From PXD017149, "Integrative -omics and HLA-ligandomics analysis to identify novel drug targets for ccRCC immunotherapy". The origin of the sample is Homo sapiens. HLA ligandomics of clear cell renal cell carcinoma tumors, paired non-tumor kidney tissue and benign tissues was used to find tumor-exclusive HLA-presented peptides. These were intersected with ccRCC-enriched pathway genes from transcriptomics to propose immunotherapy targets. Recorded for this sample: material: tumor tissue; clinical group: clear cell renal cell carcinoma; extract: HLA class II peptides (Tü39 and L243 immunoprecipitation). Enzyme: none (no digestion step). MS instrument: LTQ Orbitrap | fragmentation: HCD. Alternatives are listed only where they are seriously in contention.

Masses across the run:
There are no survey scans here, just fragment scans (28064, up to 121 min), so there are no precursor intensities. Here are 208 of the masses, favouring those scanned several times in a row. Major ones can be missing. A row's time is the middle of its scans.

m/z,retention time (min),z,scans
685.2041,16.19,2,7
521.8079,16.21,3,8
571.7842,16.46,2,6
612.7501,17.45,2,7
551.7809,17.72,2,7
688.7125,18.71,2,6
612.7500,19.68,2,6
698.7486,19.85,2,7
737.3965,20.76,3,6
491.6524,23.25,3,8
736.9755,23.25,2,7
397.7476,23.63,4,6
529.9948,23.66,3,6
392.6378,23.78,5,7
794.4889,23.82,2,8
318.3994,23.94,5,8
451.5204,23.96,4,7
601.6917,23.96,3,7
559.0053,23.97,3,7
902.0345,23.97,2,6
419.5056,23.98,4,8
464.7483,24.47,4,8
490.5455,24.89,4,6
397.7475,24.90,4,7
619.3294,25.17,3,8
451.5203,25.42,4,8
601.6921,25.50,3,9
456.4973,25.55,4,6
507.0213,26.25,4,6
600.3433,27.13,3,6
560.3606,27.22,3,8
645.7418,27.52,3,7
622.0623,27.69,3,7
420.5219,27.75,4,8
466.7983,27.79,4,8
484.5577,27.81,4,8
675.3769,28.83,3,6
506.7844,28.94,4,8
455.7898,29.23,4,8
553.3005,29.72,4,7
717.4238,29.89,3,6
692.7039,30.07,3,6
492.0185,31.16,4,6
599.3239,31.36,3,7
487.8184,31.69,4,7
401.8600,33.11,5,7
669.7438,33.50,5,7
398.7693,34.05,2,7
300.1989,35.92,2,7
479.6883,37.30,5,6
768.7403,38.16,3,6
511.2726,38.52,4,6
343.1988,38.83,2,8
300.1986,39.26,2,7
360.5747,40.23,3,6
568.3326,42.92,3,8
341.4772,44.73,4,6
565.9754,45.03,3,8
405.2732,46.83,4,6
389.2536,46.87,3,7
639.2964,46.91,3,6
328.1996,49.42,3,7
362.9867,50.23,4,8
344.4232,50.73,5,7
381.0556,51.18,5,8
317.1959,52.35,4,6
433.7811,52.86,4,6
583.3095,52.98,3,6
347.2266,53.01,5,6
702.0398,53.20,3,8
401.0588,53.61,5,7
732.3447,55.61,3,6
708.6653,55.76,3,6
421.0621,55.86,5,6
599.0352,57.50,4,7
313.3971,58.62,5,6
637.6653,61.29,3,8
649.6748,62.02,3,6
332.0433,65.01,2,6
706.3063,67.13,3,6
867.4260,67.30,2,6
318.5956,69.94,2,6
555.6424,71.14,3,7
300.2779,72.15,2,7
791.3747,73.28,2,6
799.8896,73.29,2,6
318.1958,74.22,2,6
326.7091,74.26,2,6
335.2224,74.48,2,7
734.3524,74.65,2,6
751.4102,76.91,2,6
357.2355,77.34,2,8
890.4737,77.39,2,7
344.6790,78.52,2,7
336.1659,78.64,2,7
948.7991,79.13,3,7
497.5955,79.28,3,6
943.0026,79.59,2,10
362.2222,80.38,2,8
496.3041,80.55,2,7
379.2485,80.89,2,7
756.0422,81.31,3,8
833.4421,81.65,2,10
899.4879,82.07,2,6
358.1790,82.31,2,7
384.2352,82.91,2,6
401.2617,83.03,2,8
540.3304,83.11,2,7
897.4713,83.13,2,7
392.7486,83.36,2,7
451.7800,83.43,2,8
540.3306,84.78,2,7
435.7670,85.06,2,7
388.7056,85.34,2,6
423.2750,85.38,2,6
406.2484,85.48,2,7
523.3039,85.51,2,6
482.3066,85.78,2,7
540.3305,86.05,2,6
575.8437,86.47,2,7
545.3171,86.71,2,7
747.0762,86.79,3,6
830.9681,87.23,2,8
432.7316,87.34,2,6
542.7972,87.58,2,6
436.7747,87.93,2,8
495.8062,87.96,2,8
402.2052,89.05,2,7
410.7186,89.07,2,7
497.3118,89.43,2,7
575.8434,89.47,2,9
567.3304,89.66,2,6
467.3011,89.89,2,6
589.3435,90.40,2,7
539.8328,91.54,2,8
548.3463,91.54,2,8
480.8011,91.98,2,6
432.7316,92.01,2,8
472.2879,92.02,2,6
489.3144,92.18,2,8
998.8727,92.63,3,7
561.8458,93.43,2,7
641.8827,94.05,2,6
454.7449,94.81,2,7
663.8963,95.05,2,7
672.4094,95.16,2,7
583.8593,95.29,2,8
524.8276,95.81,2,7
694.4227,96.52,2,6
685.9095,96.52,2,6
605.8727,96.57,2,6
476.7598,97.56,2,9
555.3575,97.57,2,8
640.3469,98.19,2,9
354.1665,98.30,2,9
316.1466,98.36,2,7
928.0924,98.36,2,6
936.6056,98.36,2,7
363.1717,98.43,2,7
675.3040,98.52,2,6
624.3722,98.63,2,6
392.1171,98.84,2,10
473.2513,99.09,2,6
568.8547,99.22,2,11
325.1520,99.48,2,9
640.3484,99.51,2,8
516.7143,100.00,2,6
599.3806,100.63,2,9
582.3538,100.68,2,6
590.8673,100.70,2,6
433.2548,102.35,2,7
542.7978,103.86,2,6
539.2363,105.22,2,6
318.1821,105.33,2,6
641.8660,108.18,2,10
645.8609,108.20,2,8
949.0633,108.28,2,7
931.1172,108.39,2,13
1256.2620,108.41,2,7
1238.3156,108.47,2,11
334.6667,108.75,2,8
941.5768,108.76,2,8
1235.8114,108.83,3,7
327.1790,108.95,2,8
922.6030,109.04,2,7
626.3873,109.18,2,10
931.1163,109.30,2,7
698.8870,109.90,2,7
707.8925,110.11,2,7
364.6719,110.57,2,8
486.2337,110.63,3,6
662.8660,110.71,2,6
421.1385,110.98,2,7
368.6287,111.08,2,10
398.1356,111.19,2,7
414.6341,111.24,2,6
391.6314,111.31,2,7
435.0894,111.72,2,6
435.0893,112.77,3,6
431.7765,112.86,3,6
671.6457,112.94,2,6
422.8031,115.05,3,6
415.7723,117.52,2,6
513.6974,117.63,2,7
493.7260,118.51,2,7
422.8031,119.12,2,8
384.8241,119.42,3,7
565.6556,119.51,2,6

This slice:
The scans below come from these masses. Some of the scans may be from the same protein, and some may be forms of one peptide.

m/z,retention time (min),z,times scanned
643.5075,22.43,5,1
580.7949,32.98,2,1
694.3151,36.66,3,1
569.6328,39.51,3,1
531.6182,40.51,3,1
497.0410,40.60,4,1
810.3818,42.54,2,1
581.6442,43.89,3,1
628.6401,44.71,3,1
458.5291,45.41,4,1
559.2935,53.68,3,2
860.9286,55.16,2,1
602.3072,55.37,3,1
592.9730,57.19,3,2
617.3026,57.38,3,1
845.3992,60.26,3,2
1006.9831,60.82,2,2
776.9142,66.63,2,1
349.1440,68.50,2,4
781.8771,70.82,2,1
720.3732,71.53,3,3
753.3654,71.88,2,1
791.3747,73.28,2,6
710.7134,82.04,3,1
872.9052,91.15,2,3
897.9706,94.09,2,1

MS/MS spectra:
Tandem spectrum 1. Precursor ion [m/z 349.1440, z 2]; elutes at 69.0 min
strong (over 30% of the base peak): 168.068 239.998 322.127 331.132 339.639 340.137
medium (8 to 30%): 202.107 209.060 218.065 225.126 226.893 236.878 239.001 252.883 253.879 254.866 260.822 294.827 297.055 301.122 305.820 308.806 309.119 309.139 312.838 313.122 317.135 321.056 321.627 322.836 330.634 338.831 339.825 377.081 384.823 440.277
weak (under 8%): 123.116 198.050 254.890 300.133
Call: no peptide assigned

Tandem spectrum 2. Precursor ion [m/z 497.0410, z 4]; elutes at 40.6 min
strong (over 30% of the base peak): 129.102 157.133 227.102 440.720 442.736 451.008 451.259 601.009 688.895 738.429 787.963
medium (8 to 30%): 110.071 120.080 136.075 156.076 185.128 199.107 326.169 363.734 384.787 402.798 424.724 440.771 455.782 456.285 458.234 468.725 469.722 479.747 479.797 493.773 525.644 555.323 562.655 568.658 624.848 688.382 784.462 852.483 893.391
Call: ALPEVVKSQRPLQRQVH
P(correct): 0.90
From: Olfactomedin-like protein 2B (OLFML2B, Q68BL8)
Ions assigned: y1 (156.076) | y10++ (624.848) | y11++ (688.895) | y12++ (738.429) | y13++ (787.963) | y13+++ (525.644) | y14++ (852.483) | y14+++ (568.658) | y15+++ (601.009) | y15++++ (451.008) | b2 (185.128) | a2 (157.133) | internal PEV (326.169) | Imm-H (110.071) | y15++++ M+1 (451.259)

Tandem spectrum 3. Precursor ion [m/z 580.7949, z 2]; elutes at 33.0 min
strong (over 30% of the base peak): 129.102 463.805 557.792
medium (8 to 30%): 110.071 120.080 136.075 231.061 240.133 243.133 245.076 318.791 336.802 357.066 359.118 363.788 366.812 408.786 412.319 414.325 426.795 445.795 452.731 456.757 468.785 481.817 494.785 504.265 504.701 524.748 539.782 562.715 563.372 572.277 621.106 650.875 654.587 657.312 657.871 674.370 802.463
Call: none found

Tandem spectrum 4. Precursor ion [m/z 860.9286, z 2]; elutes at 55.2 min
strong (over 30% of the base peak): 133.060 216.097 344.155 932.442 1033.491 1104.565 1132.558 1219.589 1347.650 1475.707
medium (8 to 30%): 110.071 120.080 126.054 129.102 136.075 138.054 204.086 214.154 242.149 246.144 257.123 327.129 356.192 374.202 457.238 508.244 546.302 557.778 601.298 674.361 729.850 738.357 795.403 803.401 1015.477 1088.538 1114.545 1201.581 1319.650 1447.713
Call: ERFLQEETVSQQIN
P(correct): 0.99
From: Olfactomedin-like protein 2B (OLFML2B, Q68BL8)
Ions assigned: y1 (133.060) | y2 (246.144) | y3 (374.202) | b4 (546.302) | b5 (674.361) | b6 (803.401) | b7 (932.442) | b8 (1033.491) | b9 (1132.558) | b10 (1219.589) | b11 (1347.650) | b12 (1475.707) | b12++ (738.357) | y3-H2O (356.192) | b8-H2O (1015.477) | b8-H2O++ (508.244) | b9-H2O (1114.545) | b9-H2O++ (557.778) | b10-H2O (1201.581) | b10-H2O++ (601.298) | b12-NH3++ (729.850) | a9 (1104.565) | a11 (1319.650) | a12 (1447.713) | internal LQ-CO (214.154) | internal SQ (216.097) | internal LQ (242.149) | internal QQ (257.123) | internal SQQ (344.155) | internal SQQI (457.238) | Imm-F (120.080)

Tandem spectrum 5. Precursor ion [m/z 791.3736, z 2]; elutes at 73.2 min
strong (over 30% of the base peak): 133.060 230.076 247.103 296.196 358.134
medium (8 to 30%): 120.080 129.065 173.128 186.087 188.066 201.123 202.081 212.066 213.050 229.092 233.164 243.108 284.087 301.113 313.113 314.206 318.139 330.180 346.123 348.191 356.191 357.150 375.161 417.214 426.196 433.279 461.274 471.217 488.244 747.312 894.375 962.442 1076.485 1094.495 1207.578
Call: LSLFSSEESNLGANN
P(correct): 0.99
From: Vitronectin (VTN, P04004)
Ions assigned: y1 (133.060) | y2 (247.103) | y3 (318.139) | y4 (375.161) | y5 (488.244) | b2 (201.123) | b3 (314.206) | b4 (461.274) | b10 (1094.495) | b11 (1207.578) | y2-H2O (229.092) | y2-NH3 (230.076) | y3-NH3 (301.113) | y4-H2O (357.150) | y4-NH3 (358.134) | y5-NH3 (471.217) | b3-H2O (296.196) | b9-H2O (962.442) | b10-H2O (1076.485) | a2 (173.128) | a4 (433.279) | internal GA (129.065) | internal AN (186.087) | internal SN (202.081) | internal GAN (243.108) | internal SLF-H2O (330.180) | internal SEE (346.123) | internal SLF (348.191) | internal NLGA (356.191) | Imm-F (120.080)

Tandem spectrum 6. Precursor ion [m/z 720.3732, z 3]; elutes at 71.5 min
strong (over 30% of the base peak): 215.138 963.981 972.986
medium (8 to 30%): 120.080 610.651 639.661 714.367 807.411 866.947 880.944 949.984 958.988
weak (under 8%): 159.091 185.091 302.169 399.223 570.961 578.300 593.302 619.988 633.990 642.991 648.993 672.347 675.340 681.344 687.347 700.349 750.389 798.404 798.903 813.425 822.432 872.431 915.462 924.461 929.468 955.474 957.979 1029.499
Call: WDRELISERWKNFPSPV
P(correct): 0.99
From: Hemopexin (HPX, P02790)
Ions assigned: y2 (215.138) | y3 (302.169) | y4 (399.223) | b6 (813.425) | b8 (1029.499) | b9++ (593.302) | b11++ (750.389) | b12++ (807.411) | b13++ (880.944) | b14++ (929.468) | b15++ (972.986) | b12-H2O++ (798.404) | b12-NH3++ (798.903) | b13-NH3++ (872.431) | b15-H2O++ (963.981) | precursor-H2O+++ (714.367) | internal PS (185.091) | Imm-F (120.080) | Imm-W (159.091)

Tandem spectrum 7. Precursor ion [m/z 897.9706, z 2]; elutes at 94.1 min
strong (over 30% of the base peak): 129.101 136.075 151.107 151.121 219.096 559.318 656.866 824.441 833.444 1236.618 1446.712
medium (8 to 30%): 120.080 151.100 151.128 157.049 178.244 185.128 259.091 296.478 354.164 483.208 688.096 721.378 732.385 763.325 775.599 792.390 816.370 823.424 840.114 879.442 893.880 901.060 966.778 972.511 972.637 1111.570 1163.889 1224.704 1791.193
Call: (-17.03)-QLEELARQAVDRALAE
P(correct): 0.90
From: Glutathione synthetase (GSS, P48637)
Ions assigned: y2 (219.096) | y5 (559.318) | y9 (972.511) | y12++ (656.866) | y13++ (721.378) | b3 (354.164) | b4 (483.208) | b7 (823.424) | b11 (1236.618) | b13++ (732.385) | b15++ (824.441) | y10-NH3 (1111.570) | y15-H2O++ (833.444) | b13-NH3 (1446.712) | internal LA (185.128) | internal EE (259.091)

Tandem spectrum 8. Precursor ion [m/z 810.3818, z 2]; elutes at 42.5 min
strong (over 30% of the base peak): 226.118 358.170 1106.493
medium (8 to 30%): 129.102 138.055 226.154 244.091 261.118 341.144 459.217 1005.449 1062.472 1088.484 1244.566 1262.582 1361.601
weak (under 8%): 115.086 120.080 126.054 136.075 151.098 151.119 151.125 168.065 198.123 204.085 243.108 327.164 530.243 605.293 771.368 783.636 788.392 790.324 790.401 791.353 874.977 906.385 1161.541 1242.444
Call: GVPKDYTGEDVTPQN
P(correct): 0.90
From: Legumain (LGMN, Q99538)
Ions assigned: y2 (261.118) | y3 (358.170) | y4 (459.217) | b10 (1062.472) | b11 (1161.541) | b12 (1262.582) | y2-H2O (243.108) | y2-NH3 (244.091) | y3-NH3 (341.144) | b12-H2O (1244.566) | a2 (129.102) | a3 (226.154) | internal PQ-CO (198.123) | internal PQ (226.118) | internal TPQ (327.164) | internal PKDYT (605.293) | Imm-Y (136.075)

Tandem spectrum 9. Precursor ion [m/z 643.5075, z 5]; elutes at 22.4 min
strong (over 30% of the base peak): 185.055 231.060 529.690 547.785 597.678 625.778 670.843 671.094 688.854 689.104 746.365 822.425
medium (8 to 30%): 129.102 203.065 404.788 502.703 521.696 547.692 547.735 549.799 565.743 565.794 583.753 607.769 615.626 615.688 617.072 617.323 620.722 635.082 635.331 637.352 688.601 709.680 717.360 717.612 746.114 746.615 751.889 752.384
Call: no peptide assigned

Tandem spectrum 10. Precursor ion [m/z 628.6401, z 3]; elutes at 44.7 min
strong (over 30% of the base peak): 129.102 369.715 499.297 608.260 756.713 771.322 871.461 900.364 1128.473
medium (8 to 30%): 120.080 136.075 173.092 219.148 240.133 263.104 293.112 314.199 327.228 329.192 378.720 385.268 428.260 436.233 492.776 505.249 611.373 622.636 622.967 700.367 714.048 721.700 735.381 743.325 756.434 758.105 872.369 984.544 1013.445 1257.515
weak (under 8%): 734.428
Call: RGQYCYELDEKAVRPG
P(correct): 0.99
From: Vitronectin (VTN, P04004)
Ions assigned: y2 (173.092) | y3 (329.192) | y4 (428.260) | y5 (499.297) | y6++ (314.199) | y7 (756.434) | y7++ (378.720) | y8 (871.461) | y8++ (436.233) | y9 (984.544) | y9++ (492.776) | b4 (505.249) | b5 (608.260) | b6 (771.322) | b7 (900.364) | b8 (1013.445) | b9 (1128.473) | b10 (1257.515) | y7-H2O++ (369.715) | a6 (743.325) | a7 (872.369) | precursor-H2O+++ (622.636) | precursor-NH3+++ (622.967) | internal YE (293.112) | Imm-Y (136.075)

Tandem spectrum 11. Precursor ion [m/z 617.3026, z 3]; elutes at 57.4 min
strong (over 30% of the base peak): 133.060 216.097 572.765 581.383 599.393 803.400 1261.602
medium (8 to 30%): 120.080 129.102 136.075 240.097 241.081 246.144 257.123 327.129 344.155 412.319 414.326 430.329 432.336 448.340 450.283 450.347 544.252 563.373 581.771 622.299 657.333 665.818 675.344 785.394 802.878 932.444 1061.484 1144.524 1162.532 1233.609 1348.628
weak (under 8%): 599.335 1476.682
Relative to scan 4, the neutral mass is about 129.04 Da heavier. Recurring here: that scan's y1 and y2. Shifted by that mass: that scan's b4 to 675.344 (b5 here), b5 to 803.400 (b6 here), b6 to 932.444 (b7 here), b7 to 1061.484 (b8 here), b8 to 1162.532 (b9 here).
Call: EERFLQEETVSQQIN
P(correct): 0.99
From: Olfactomedin-like protein 2B (OLFML2B, Q68BL8)
Ions assigned: y1 (133.060) | y2 (246.144) | b5 (675.344) | b6 (803.400) | b7 (932.444) | b8 (1061.484) | b9 (1162.532) | b9++ (581.771) | b10 (1261.602) | b11 (1348.628) | b12 (1476.682) | b13++ (802.878) | b2-H2O (241.081) | b4-H2O (544.252) | b5-H2O (657.333) | b6-H2O (785.394) | b9-H2O (1144.524) | b9-H2O++ (572.765) | b10-H2O++ (622.299) | b11-H2O++ (665.818) | a10 (1233.609) | internal SQ (216.097) | internal QQ (257.123) | internal SQQ (344.155) | Imm-F (120.080)

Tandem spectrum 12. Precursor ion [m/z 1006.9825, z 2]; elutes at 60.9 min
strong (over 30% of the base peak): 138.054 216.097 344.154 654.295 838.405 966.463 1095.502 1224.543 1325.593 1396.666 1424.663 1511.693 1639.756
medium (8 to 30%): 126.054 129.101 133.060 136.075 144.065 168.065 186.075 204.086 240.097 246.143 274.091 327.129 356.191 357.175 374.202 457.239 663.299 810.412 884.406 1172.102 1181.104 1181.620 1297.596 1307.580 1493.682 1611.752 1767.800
Relative to scan 11, the neutral mass is about 163.06 Da heavier. Recurring here: that scan's y1 and y2. Shifted by that mass: that scan's b5 to 838.405 (b6 here), b6 to 966.463 (b7 here), b7 to 1095.502 (b8 here), b8 to 1224.543 (b9 here), b9 to 1325.593 (b10 here).
Call: YEERFLQEETVSQQIN
P(correct): 0.99
From: Olfactomedin-like protein 2B (OLFML2B, Q68BL8)
Ions assigned: y1 (133.060) | y2 (246.143) | y3 (374.202) | b6 (838.405) | b7 (966.463) | b8 (1095.502) | b9 (1224.543) | b10 (1325.593) | b10++ (663.299) | b11 (1424.663) | b12 (1511.693) | b13 (1639.756) | b14 (1767.800) | b14++ (884.406) | y3-H2O (356.191) | y3-NH3 (357.175) | b10-H2O (1307.580) | b10-H2O++ (654.295) | b12-H2O (1493.682) | a6 (810.412) | a10 (1297.596) | a11 (1396.666) | a13 (1611.752) | internal SQ (216.097) | internal SQQ (344.154) | internal SQQI (457.239) | Imm-Y (136.075)

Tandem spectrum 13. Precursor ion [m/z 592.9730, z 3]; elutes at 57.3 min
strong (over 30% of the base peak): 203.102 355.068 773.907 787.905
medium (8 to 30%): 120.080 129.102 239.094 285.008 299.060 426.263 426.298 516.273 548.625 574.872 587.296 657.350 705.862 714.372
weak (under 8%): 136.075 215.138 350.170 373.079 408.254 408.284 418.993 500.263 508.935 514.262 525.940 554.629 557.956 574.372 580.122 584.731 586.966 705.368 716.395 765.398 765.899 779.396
Call: DRELISERWKNFPS
P(correct): 0.90
From: Hemopexin (HPX, P02790)
Ions assigned: y2 (203.102) | y3 (350.170) | y13+++ (554.629) | b4 (514.262) | b6 (714.372) | b8++ (500.263) | b10++ (657.350) | b12++ (787.905) | b11-H2O++ (705.368) | b11-NH3++ (705.862) | b12-NH3++ (779.396) | precursor-H2O+++ (586.966) | precursor-NH3+++ (587.296) | Imm-F (120.080)

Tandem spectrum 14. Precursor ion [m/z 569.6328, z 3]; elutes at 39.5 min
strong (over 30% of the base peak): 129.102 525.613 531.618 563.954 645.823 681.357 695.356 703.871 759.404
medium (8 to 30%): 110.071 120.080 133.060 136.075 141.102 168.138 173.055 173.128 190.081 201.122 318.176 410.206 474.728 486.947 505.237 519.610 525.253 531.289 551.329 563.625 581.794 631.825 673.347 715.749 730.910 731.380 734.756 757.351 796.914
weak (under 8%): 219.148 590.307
Call: DLYRRDETIQVKGN
P(correct): 0.99
From: Platelet-derived growth factor D (PDGFD, Q9GZP0)
Ions assigned: y1 (133.060) | y2 (190.081) | y3 (318.176) | y13+++ (531.289) | b6++ (410.206) | b7++ (474.728) | b8++ (525.253) | b9++ (581.794) | b10++ (645.823) | b11++ (695.356) | b12++ (759.404) | y2-NH3 (173.055) | a2 (201.122) | precursor-H2O+++ (563.625) | precursor-NH3+++ (563.954) | Imm-Y (136.075)

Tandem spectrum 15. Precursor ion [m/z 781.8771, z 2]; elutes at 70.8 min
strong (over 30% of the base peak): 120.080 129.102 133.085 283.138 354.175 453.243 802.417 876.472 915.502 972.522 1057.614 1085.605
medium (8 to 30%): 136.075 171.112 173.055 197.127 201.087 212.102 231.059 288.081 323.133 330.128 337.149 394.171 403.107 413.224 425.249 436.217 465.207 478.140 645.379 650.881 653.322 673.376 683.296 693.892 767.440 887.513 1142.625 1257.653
Call: GAQRIFELGLGDDDG
P(correct): 0.99
From: NADPH--cytochrome P450 reductase (POR, P16435)
Ions assigned: y5 (478.140) | b4 (413.224) | b6 (673.376) | b7 (802.417) | b8 (915.502) | b9 (972.522) | b10 (1085.605) | b11 (1142.625) | b12 (1257.653) | y2-H2O (173.055) | y3-H2O (288.081) | y4-H2O (403.107) | a6 (645.379) | a10 (1057.614) | Imm-F (120.080)

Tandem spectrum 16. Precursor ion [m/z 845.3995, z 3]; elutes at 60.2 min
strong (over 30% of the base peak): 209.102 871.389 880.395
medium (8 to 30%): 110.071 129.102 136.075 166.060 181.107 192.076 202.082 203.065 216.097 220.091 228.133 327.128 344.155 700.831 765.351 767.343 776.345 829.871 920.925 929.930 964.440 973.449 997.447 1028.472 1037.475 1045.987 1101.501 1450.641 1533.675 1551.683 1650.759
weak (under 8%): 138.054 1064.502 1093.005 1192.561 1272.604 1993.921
Call: AHPEYEERFLQEETVSQQINS
P(correct): 0.99
From: Olfactomedin-like protein 2B (OLFML2B, Q68BL8)
Ions assigned: y2 (220.091) | b2 (209.102) | b10 (1272.604) | b11++ (700.831) | b12++ (765.351) | b13++ (829.871) | b14++ (880.395) | b15++ (929.930) | b16++ (973.449) | b17++ (1037.475) | b18++ (1101.501) | y2-H2O (202.082) | y2-NH3 (203.065) | b14-H2O++ (871.389) | b15-H2O++ (920.925) | b16-H2O++ (964.440) | b17-H2O++ (1028.472) | a2 (181.107) | internal SQ (216.097) | internal IN (228.133) | internal SQQ (344.155) | Imm-H (110.071) | Imm-Y (136.075)

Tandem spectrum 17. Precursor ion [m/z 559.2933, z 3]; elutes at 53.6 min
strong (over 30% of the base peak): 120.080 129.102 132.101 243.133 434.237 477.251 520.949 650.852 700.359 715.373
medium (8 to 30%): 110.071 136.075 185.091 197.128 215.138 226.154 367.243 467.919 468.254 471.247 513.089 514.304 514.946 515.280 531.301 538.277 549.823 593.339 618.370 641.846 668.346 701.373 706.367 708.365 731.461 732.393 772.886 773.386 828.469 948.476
Call: DPKFREAVKAASDEL
P(correct): 0.90
From: Vinculin (VCL, P18206)
Ions assigned: y1 (132.101) | y12++ (668.346) | y13++ (732.393) | y14+++ (520.949) | b6 (773.386) | b12++ (650.852) | b13++ (708.365) | b14++ (772.886) | y2-H2O (243.133) | b12-H2O++ (641.846) | a2 (185.091) | internal PK (226.154) | Imm-F (120.080)

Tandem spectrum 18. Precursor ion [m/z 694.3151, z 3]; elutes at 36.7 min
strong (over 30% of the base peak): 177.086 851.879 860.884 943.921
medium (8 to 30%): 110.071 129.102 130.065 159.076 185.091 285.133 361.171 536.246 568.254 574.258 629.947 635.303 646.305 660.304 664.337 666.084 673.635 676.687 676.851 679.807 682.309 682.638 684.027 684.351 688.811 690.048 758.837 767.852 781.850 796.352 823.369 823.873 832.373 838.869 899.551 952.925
Call: (-17.03)-QVSTHKQSESSHGWTGPSTG
P(correct): 0.90
From: Filaggrin (FLG, P20930), a common contaminant
Ions assigned: y2 (177.086) | y4 (361.171) | b5 (536.246) | b6 (664.337) | b12++ (660.304) | b13++ (688.811) | b14++ (781.850) | b15++ (832.373) | b16++ (860.884) | b18++ (952.925) | y2-H2O (159.076) | b13-H2O++ (679.807) | b15-H2O++ (823.369) | b16-H2O++ (851.879) | b18-H2O++ (943.921) | internal PS (185.091) | Imm-H (110.071) | b15-H2O++ M+1 (823.873)

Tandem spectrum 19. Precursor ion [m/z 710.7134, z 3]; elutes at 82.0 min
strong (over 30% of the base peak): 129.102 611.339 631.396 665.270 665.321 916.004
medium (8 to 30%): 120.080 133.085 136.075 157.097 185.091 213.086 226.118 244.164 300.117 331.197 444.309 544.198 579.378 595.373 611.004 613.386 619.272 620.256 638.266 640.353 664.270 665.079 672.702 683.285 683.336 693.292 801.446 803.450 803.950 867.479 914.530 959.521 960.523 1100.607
Call: DPSPQTIYKWIKDNISPK
P(correct): 0.99
From: Eukaryotic translation initiation factor 4 gamma 2 (EIF4G2, P78344)
Ions assigned: y2 (244.164) | y3 (331.197) | y7 (801.446) | y8 (914.530) | y9 (1100.607) | y13++ (803.450) | y14++ (867.479) | y15++ (916.004) | y15+++ (611.004) | y16++ (959.521) | b2 (213.086) | b3 (300.117) | y1-H2O (129.102) | y3-H2O++ (157.097) | a2 (185.091) | Imm-Y (136.075) | y13++ M+1 (803.950)

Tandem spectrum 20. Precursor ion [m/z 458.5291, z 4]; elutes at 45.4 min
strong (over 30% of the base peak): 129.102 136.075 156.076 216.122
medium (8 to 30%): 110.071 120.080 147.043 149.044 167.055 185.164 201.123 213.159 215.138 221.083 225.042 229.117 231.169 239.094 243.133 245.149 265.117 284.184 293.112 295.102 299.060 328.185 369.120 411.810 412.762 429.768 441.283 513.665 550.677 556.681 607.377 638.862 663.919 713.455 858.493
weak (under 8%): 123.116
Call: YEIVIKVKPKQLVHH
P(correct): 0.98
From: Inter-alpha-trypsin inhibitor heavy chain H1 (ITIH1, P19827)
Ions assigned: y1 (156.076) | y7 (858.493) | y10++ (607.377) | y12++ (713.455) | y14+++ (556.681) | b2 (293.112) | b13+++ (513.665) | a2 (265.117) | Imm-H (110.071) | Imm-Y (136.075)

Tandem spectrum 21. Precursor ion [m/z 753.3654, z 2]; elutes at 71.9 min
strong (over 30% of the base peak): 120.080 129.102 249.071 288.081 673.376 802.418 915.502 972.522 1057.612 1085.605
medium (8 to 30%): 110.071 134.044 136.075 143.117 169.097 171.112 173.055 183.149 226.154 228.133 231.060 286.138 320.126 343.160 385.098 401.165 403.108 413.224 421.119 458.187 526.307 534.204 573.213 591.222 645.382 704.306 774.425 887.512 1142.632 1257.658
Against scan 15, the neutral mass is about 57.02 Da lighter. The peaks in common include scan 15's b4, b6, b7, b8, b9, b10, b11 and b12. Shifted by that mass: that scan's y5 to 421.119 (y4 here).
Call: GAQRIFELGLGDDD
P(correct): 0.99
From: NADPH--cytochrome P450 reductase (POR, P16435)
Ions assigned: y1 (134.044) | y2 (249.071) | y4 (421.119) | y5 (534.204) | y6 (591.222) | y7 (704.306) | b4 (413.224) | b5 (526.307) | b6 (673.376) | b7 (802.418) | b8 (915.502) | b9 (972.522) | b10 (1085.605) | b11 (1142.632) | b12 (1257.658) | y2-H2O (231.060) | y4-H2O (403.108) | y6-H2O (573.213) | a6 (645.382) | a7 (774.425) | a8 (887.512) | a10 (1057.612) | internal LG-CO (143.117) | internal LG (171.112) | internal GD (173.055) | internal GLG (228.133) | internal LGD (286.138) | internal GDD (288.081) | internal GLGD (343.160) | internal LGDD (401.165) | Imm-F (120.080)

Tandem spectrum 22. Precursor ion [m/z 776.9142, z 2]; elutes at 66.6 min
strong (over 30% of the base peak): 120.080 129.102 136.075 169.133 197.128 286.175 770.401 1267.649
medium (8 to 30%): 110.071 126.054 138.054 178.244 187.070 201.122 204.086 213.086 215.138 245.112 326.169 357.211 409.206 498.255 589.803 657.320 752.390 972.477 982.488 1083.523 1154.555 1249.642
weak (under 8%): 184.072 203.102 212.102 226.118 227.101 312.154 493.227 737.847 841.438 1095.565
Call: GEVDGKAIPDLTAPVA
P(correct): 0.90
From: Vinculin (VCL, P18206)
Ions assigned: y3 (286.175) | y4 (357.211) | b2 (187.070) | b7 (657.320) | b8 (770.401) | b10 (982.488) | b11 (1095.565) | b13 (1267.649) | b8-H2O (752.390) | b12-H2O++ (589.803) | b13-H2O (1249.642) | internal IPD (326.169) | internal PDLTA (498.255)

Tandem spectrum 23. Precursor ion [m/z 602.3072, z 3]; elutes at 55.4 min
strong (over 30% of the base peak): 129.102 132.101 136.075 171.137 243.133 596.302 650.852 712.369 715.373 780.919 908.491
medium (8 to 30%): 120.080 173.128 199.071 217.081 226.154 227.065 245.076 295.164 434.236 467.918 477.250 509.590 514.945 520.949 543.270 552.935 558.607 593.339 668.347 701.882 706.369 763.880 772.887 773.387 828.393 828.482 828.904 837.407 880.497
Compared with scan 17, the neutral mass is about 129.04 Da heavier. Shared peaks include scan 17's y1, y12++ and y14+++. Moved by the same mass, divided by the ion's charge: scan 17's b12++ to 715.373 (b13++ here), b13++ to 772.887 (b14++ here), b14++ to 837.407 (b15++ here).
Call: EDPKFREAVKAASDEL
P(correct): 0.90
From: Vinculin (VCL, P18206)
Ions assigned: y1 (132.101) | y12++ (668.347) | y14++ (780.919) | y14+++ (520.949) | b2 (245.076) | b6 (773.387) | b13++ (715.373) | b14++ (772.887) | b15++ (837.407) | y2-H2O (243.133) | b2-H2O (227.065) | b13-H2O++ (706.369) | b14-H2O++ (763.880) | a2 (217.081) | precursor-H2O+++ (596.302) | internal PK (226.154) | Imm-F (120.080)

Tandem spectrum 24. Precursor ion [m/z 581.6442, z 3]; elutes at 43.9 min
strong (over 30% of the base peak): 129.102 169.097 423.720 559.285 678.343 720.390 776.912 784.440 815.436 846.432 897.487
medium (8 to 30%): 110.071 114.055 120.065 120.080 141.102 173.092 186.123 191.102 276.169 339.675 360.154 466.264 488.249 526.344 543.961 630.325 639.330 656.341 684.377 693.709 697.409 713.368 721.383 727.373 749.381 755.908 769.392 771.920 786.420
Call: (+42.01)-ASGNARIGKPAPDFKAT
P(correct): 0.99
From: Peroxiredoxin-2 (PRDX2, P32119)
Ions assigned: y1 (120.065) | y2 (191.102) | y4 (466.264) | y6 (678.343) | y6++ (339.675) | y7 (749.381) | y8 (846.432) | y8++ (423.720) | y15++ (771.920) | y16++ (815.436) | y16+++ (543.961) | b1 (114.055) | b8 (769.392) | b9 (897.487) | b13++ (639.330) | b15++ (776.912) | b13-H2O++ (630.325) | a2 (173.092) | internal PA-CO (141.102) | internal PA (169.097) | internal GK (186.123) | internal FK (276.169) | internal PDF (360.154) | internal PDFK (488.249) | internal PDFKA (559.285) | internal PAPDFK (656.341) | Imm-F (120.080)

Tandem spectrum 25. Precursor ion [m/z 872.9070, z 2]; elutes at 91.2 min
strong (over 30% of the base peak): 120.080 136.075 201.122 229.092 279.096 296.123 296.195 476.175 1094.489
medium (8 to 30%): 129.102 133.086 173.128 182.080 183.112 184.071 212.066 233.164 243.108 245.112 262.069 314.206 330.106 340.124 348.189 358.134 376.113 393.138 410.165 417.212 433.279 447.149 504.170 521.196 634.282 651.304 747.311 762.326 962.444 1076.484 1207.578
Relative to scan 5, the neutral mass is about 163.07 Da heavier. Recurring here: that scan's b2, b3, b10 and b11. Moved by the same mass: that scan's y1 to 296.123 (y2 here), y2 to 410.165 (y3 here), y5 to 651.304 (y6 here).
Call: LSLFSSEESNLGANNY
P(correct): 0.90
From: Vitronectin (VTN, P04004)
Ions assigned: y1 (182.080) | y2 (296.123) | y3 (410.165) | y6 (651.304) | b2 (201.122) | b3 (314.206) | b10 (1094.489) | b11 (1207.578) | y2-NH3 (279.096) | y3-NH3 (393.138) | y5-NH3 (521.196) | y6-NH3 (634.282) | b2-H2O (183.112) | b3-H2O (296.195) | b9-H2O (962.444) | b10-H2O (1076.484) | a2 (173.128) | internal NN (229.092) | internal GAN (243.108) | internal SLF (348.189) | Imm-F (120.080) | Imm-Y (136.075)

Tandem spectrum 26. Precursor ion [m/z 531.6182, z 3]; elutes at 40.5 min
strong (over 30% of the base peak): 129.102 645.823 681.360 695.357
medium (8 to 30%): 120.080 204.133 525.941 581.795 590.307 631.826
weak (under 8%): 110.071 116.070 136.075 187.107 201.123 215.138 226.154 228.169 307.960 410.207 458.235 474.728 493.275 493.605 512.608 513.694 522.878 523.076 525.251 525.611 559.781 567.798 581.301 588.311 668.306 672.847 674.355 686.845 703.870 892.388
Relative to scan 14, this peptide measures about 114.04 Da lighter. Shared peaks include scan 14's b6++, b7++, b8++, b9++, b10++ and b11++. Moved by the same mass, divided by the ion's charge: scan 14's y3 to 204.133 (y2 here), y13+++ to 493.275 (y12+++ here).
Call: DLYRRDETIQVKG
P(correct): 0.99
From: Platelet-derived growth factor D (PDGFD, Q9GZP0)
Ions assigned: y2 (204.133) | y12+++ (493.275) | b6++ (410.207) | b7++ (474.728) | b8++ (525.251) | b9++ (581.795) | b10++ (645.823) | b11++ (695.357) | y2-NH3 (187.107) | y11-NH3++ (674.355) | b11-NH3++ (686.845) | a2 (201.123) | precursor-H2O+++ (525.611) | precursor-NH3+++ (525.941) | internal TI (215.138) | internal VK (228.169) | Imm-Y (136.075) | y12+++ M+1 (493.605)

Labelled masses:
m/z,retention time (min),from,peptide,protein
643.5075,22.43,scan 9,no label,-
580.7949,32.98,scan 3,no label,-
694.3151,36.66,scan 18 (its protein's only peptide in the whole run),(-17.03)-QVSTHKQSESSHGWTGPSTG,"FLG, a contaminant (rests on one peptide)"
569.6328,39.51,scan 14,DLYRRDETIQVKGN,PDGFD
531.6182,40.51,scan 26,DLYRRDETIQVKG,PDGFD
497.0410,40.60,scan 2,ALPEVVKSQRPLQRQVH,OLFML2B
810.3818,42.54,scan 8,GVPKDYTGEDVTPQN,LGMN
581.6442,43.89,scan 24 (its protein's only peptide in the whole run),(+42.01)-ASGNARIGKPAPDFKAT,PRDX2 (rests on one peptide)
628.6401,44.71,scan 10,RGQYCYELDEKAVRPG,VTN
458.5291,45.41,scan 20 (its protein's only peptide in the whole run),YEIVIKVKPKQLVHH,ITIH1 (rests on one peptide)
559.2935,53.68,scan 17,DPKFREAVKAASDEL,VCL
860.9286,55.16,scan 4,ERFLQEETVSQQIN,OLFML2B
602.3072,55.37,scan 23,EDPKFREAVKAASDEL,VCL
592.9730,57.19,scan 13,DRELISERWKNFPS,HPX
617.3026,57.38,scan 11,EERFLQEETVSQQIN,OLFML2B
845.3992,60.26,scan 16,AHPEYEERFLQEETVSQQINS,OLFML2B
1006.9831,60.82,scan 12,YEERFLQEETVSQQIN,OLFML2B
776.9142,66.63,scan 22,GEVDGKAIPDLTAPVA,VCL
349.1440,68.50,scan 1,no label,-
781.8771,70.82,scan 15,GAQRIFELGLGDDDG,POR
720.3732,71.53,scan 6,WDRELISERWKNFPSPV,HPX
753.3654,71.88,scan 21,GAQRIFELGLGDDD,POR
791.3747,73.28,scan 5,LSLFSSEESNLGANN,VTN
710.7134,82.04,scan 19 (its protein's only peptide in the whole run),DPSPQTIYKWIKDNISPK,EIF4G2 (rests on one peptide)
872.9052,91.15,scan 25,LSLFSSEESNLGANNY,VTN
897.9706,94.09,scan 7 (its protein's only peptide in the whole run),(-17.03)-QLEELARQAVDRALAE,GSS (rests on one peptide)

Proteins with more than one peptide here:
- Scans 2, 4, 11, 12 and 16: 5 peptides of Olfactomedin-like protein 2B (OLFML2B, Q68BL8). These scans cover residues 238-258 and 268-284 of its 750 residues.
- Scans 5, 10 and 25: 3 peptides of Vitronectin (VTN, P04004). These scans cover residues 176-191 and 402-417 of its 478 residues.
- Scans 6 and 13: 2 peptides of Hemopexin (HPX, P02790). These scans cover residues 81-97 of its 462 residues.
- Scans 14 and 26: 2 peptides of Platelet-derived growth factor D (PDGFD, Q9GZP0). These scans cover residues 48-61 of its 370 residues.
- Scans 15 and 21: 2 peptides of NADPH--cytochrome P450 reductase (POR, P16435). These scans cover residues 196-210 of its 677 residues.
- Scans 17, 22 and 23: 3 peptides of Vinculin (VCL, P18206). These scans cover residues 30-45 and 775-790 of its 1134 residues.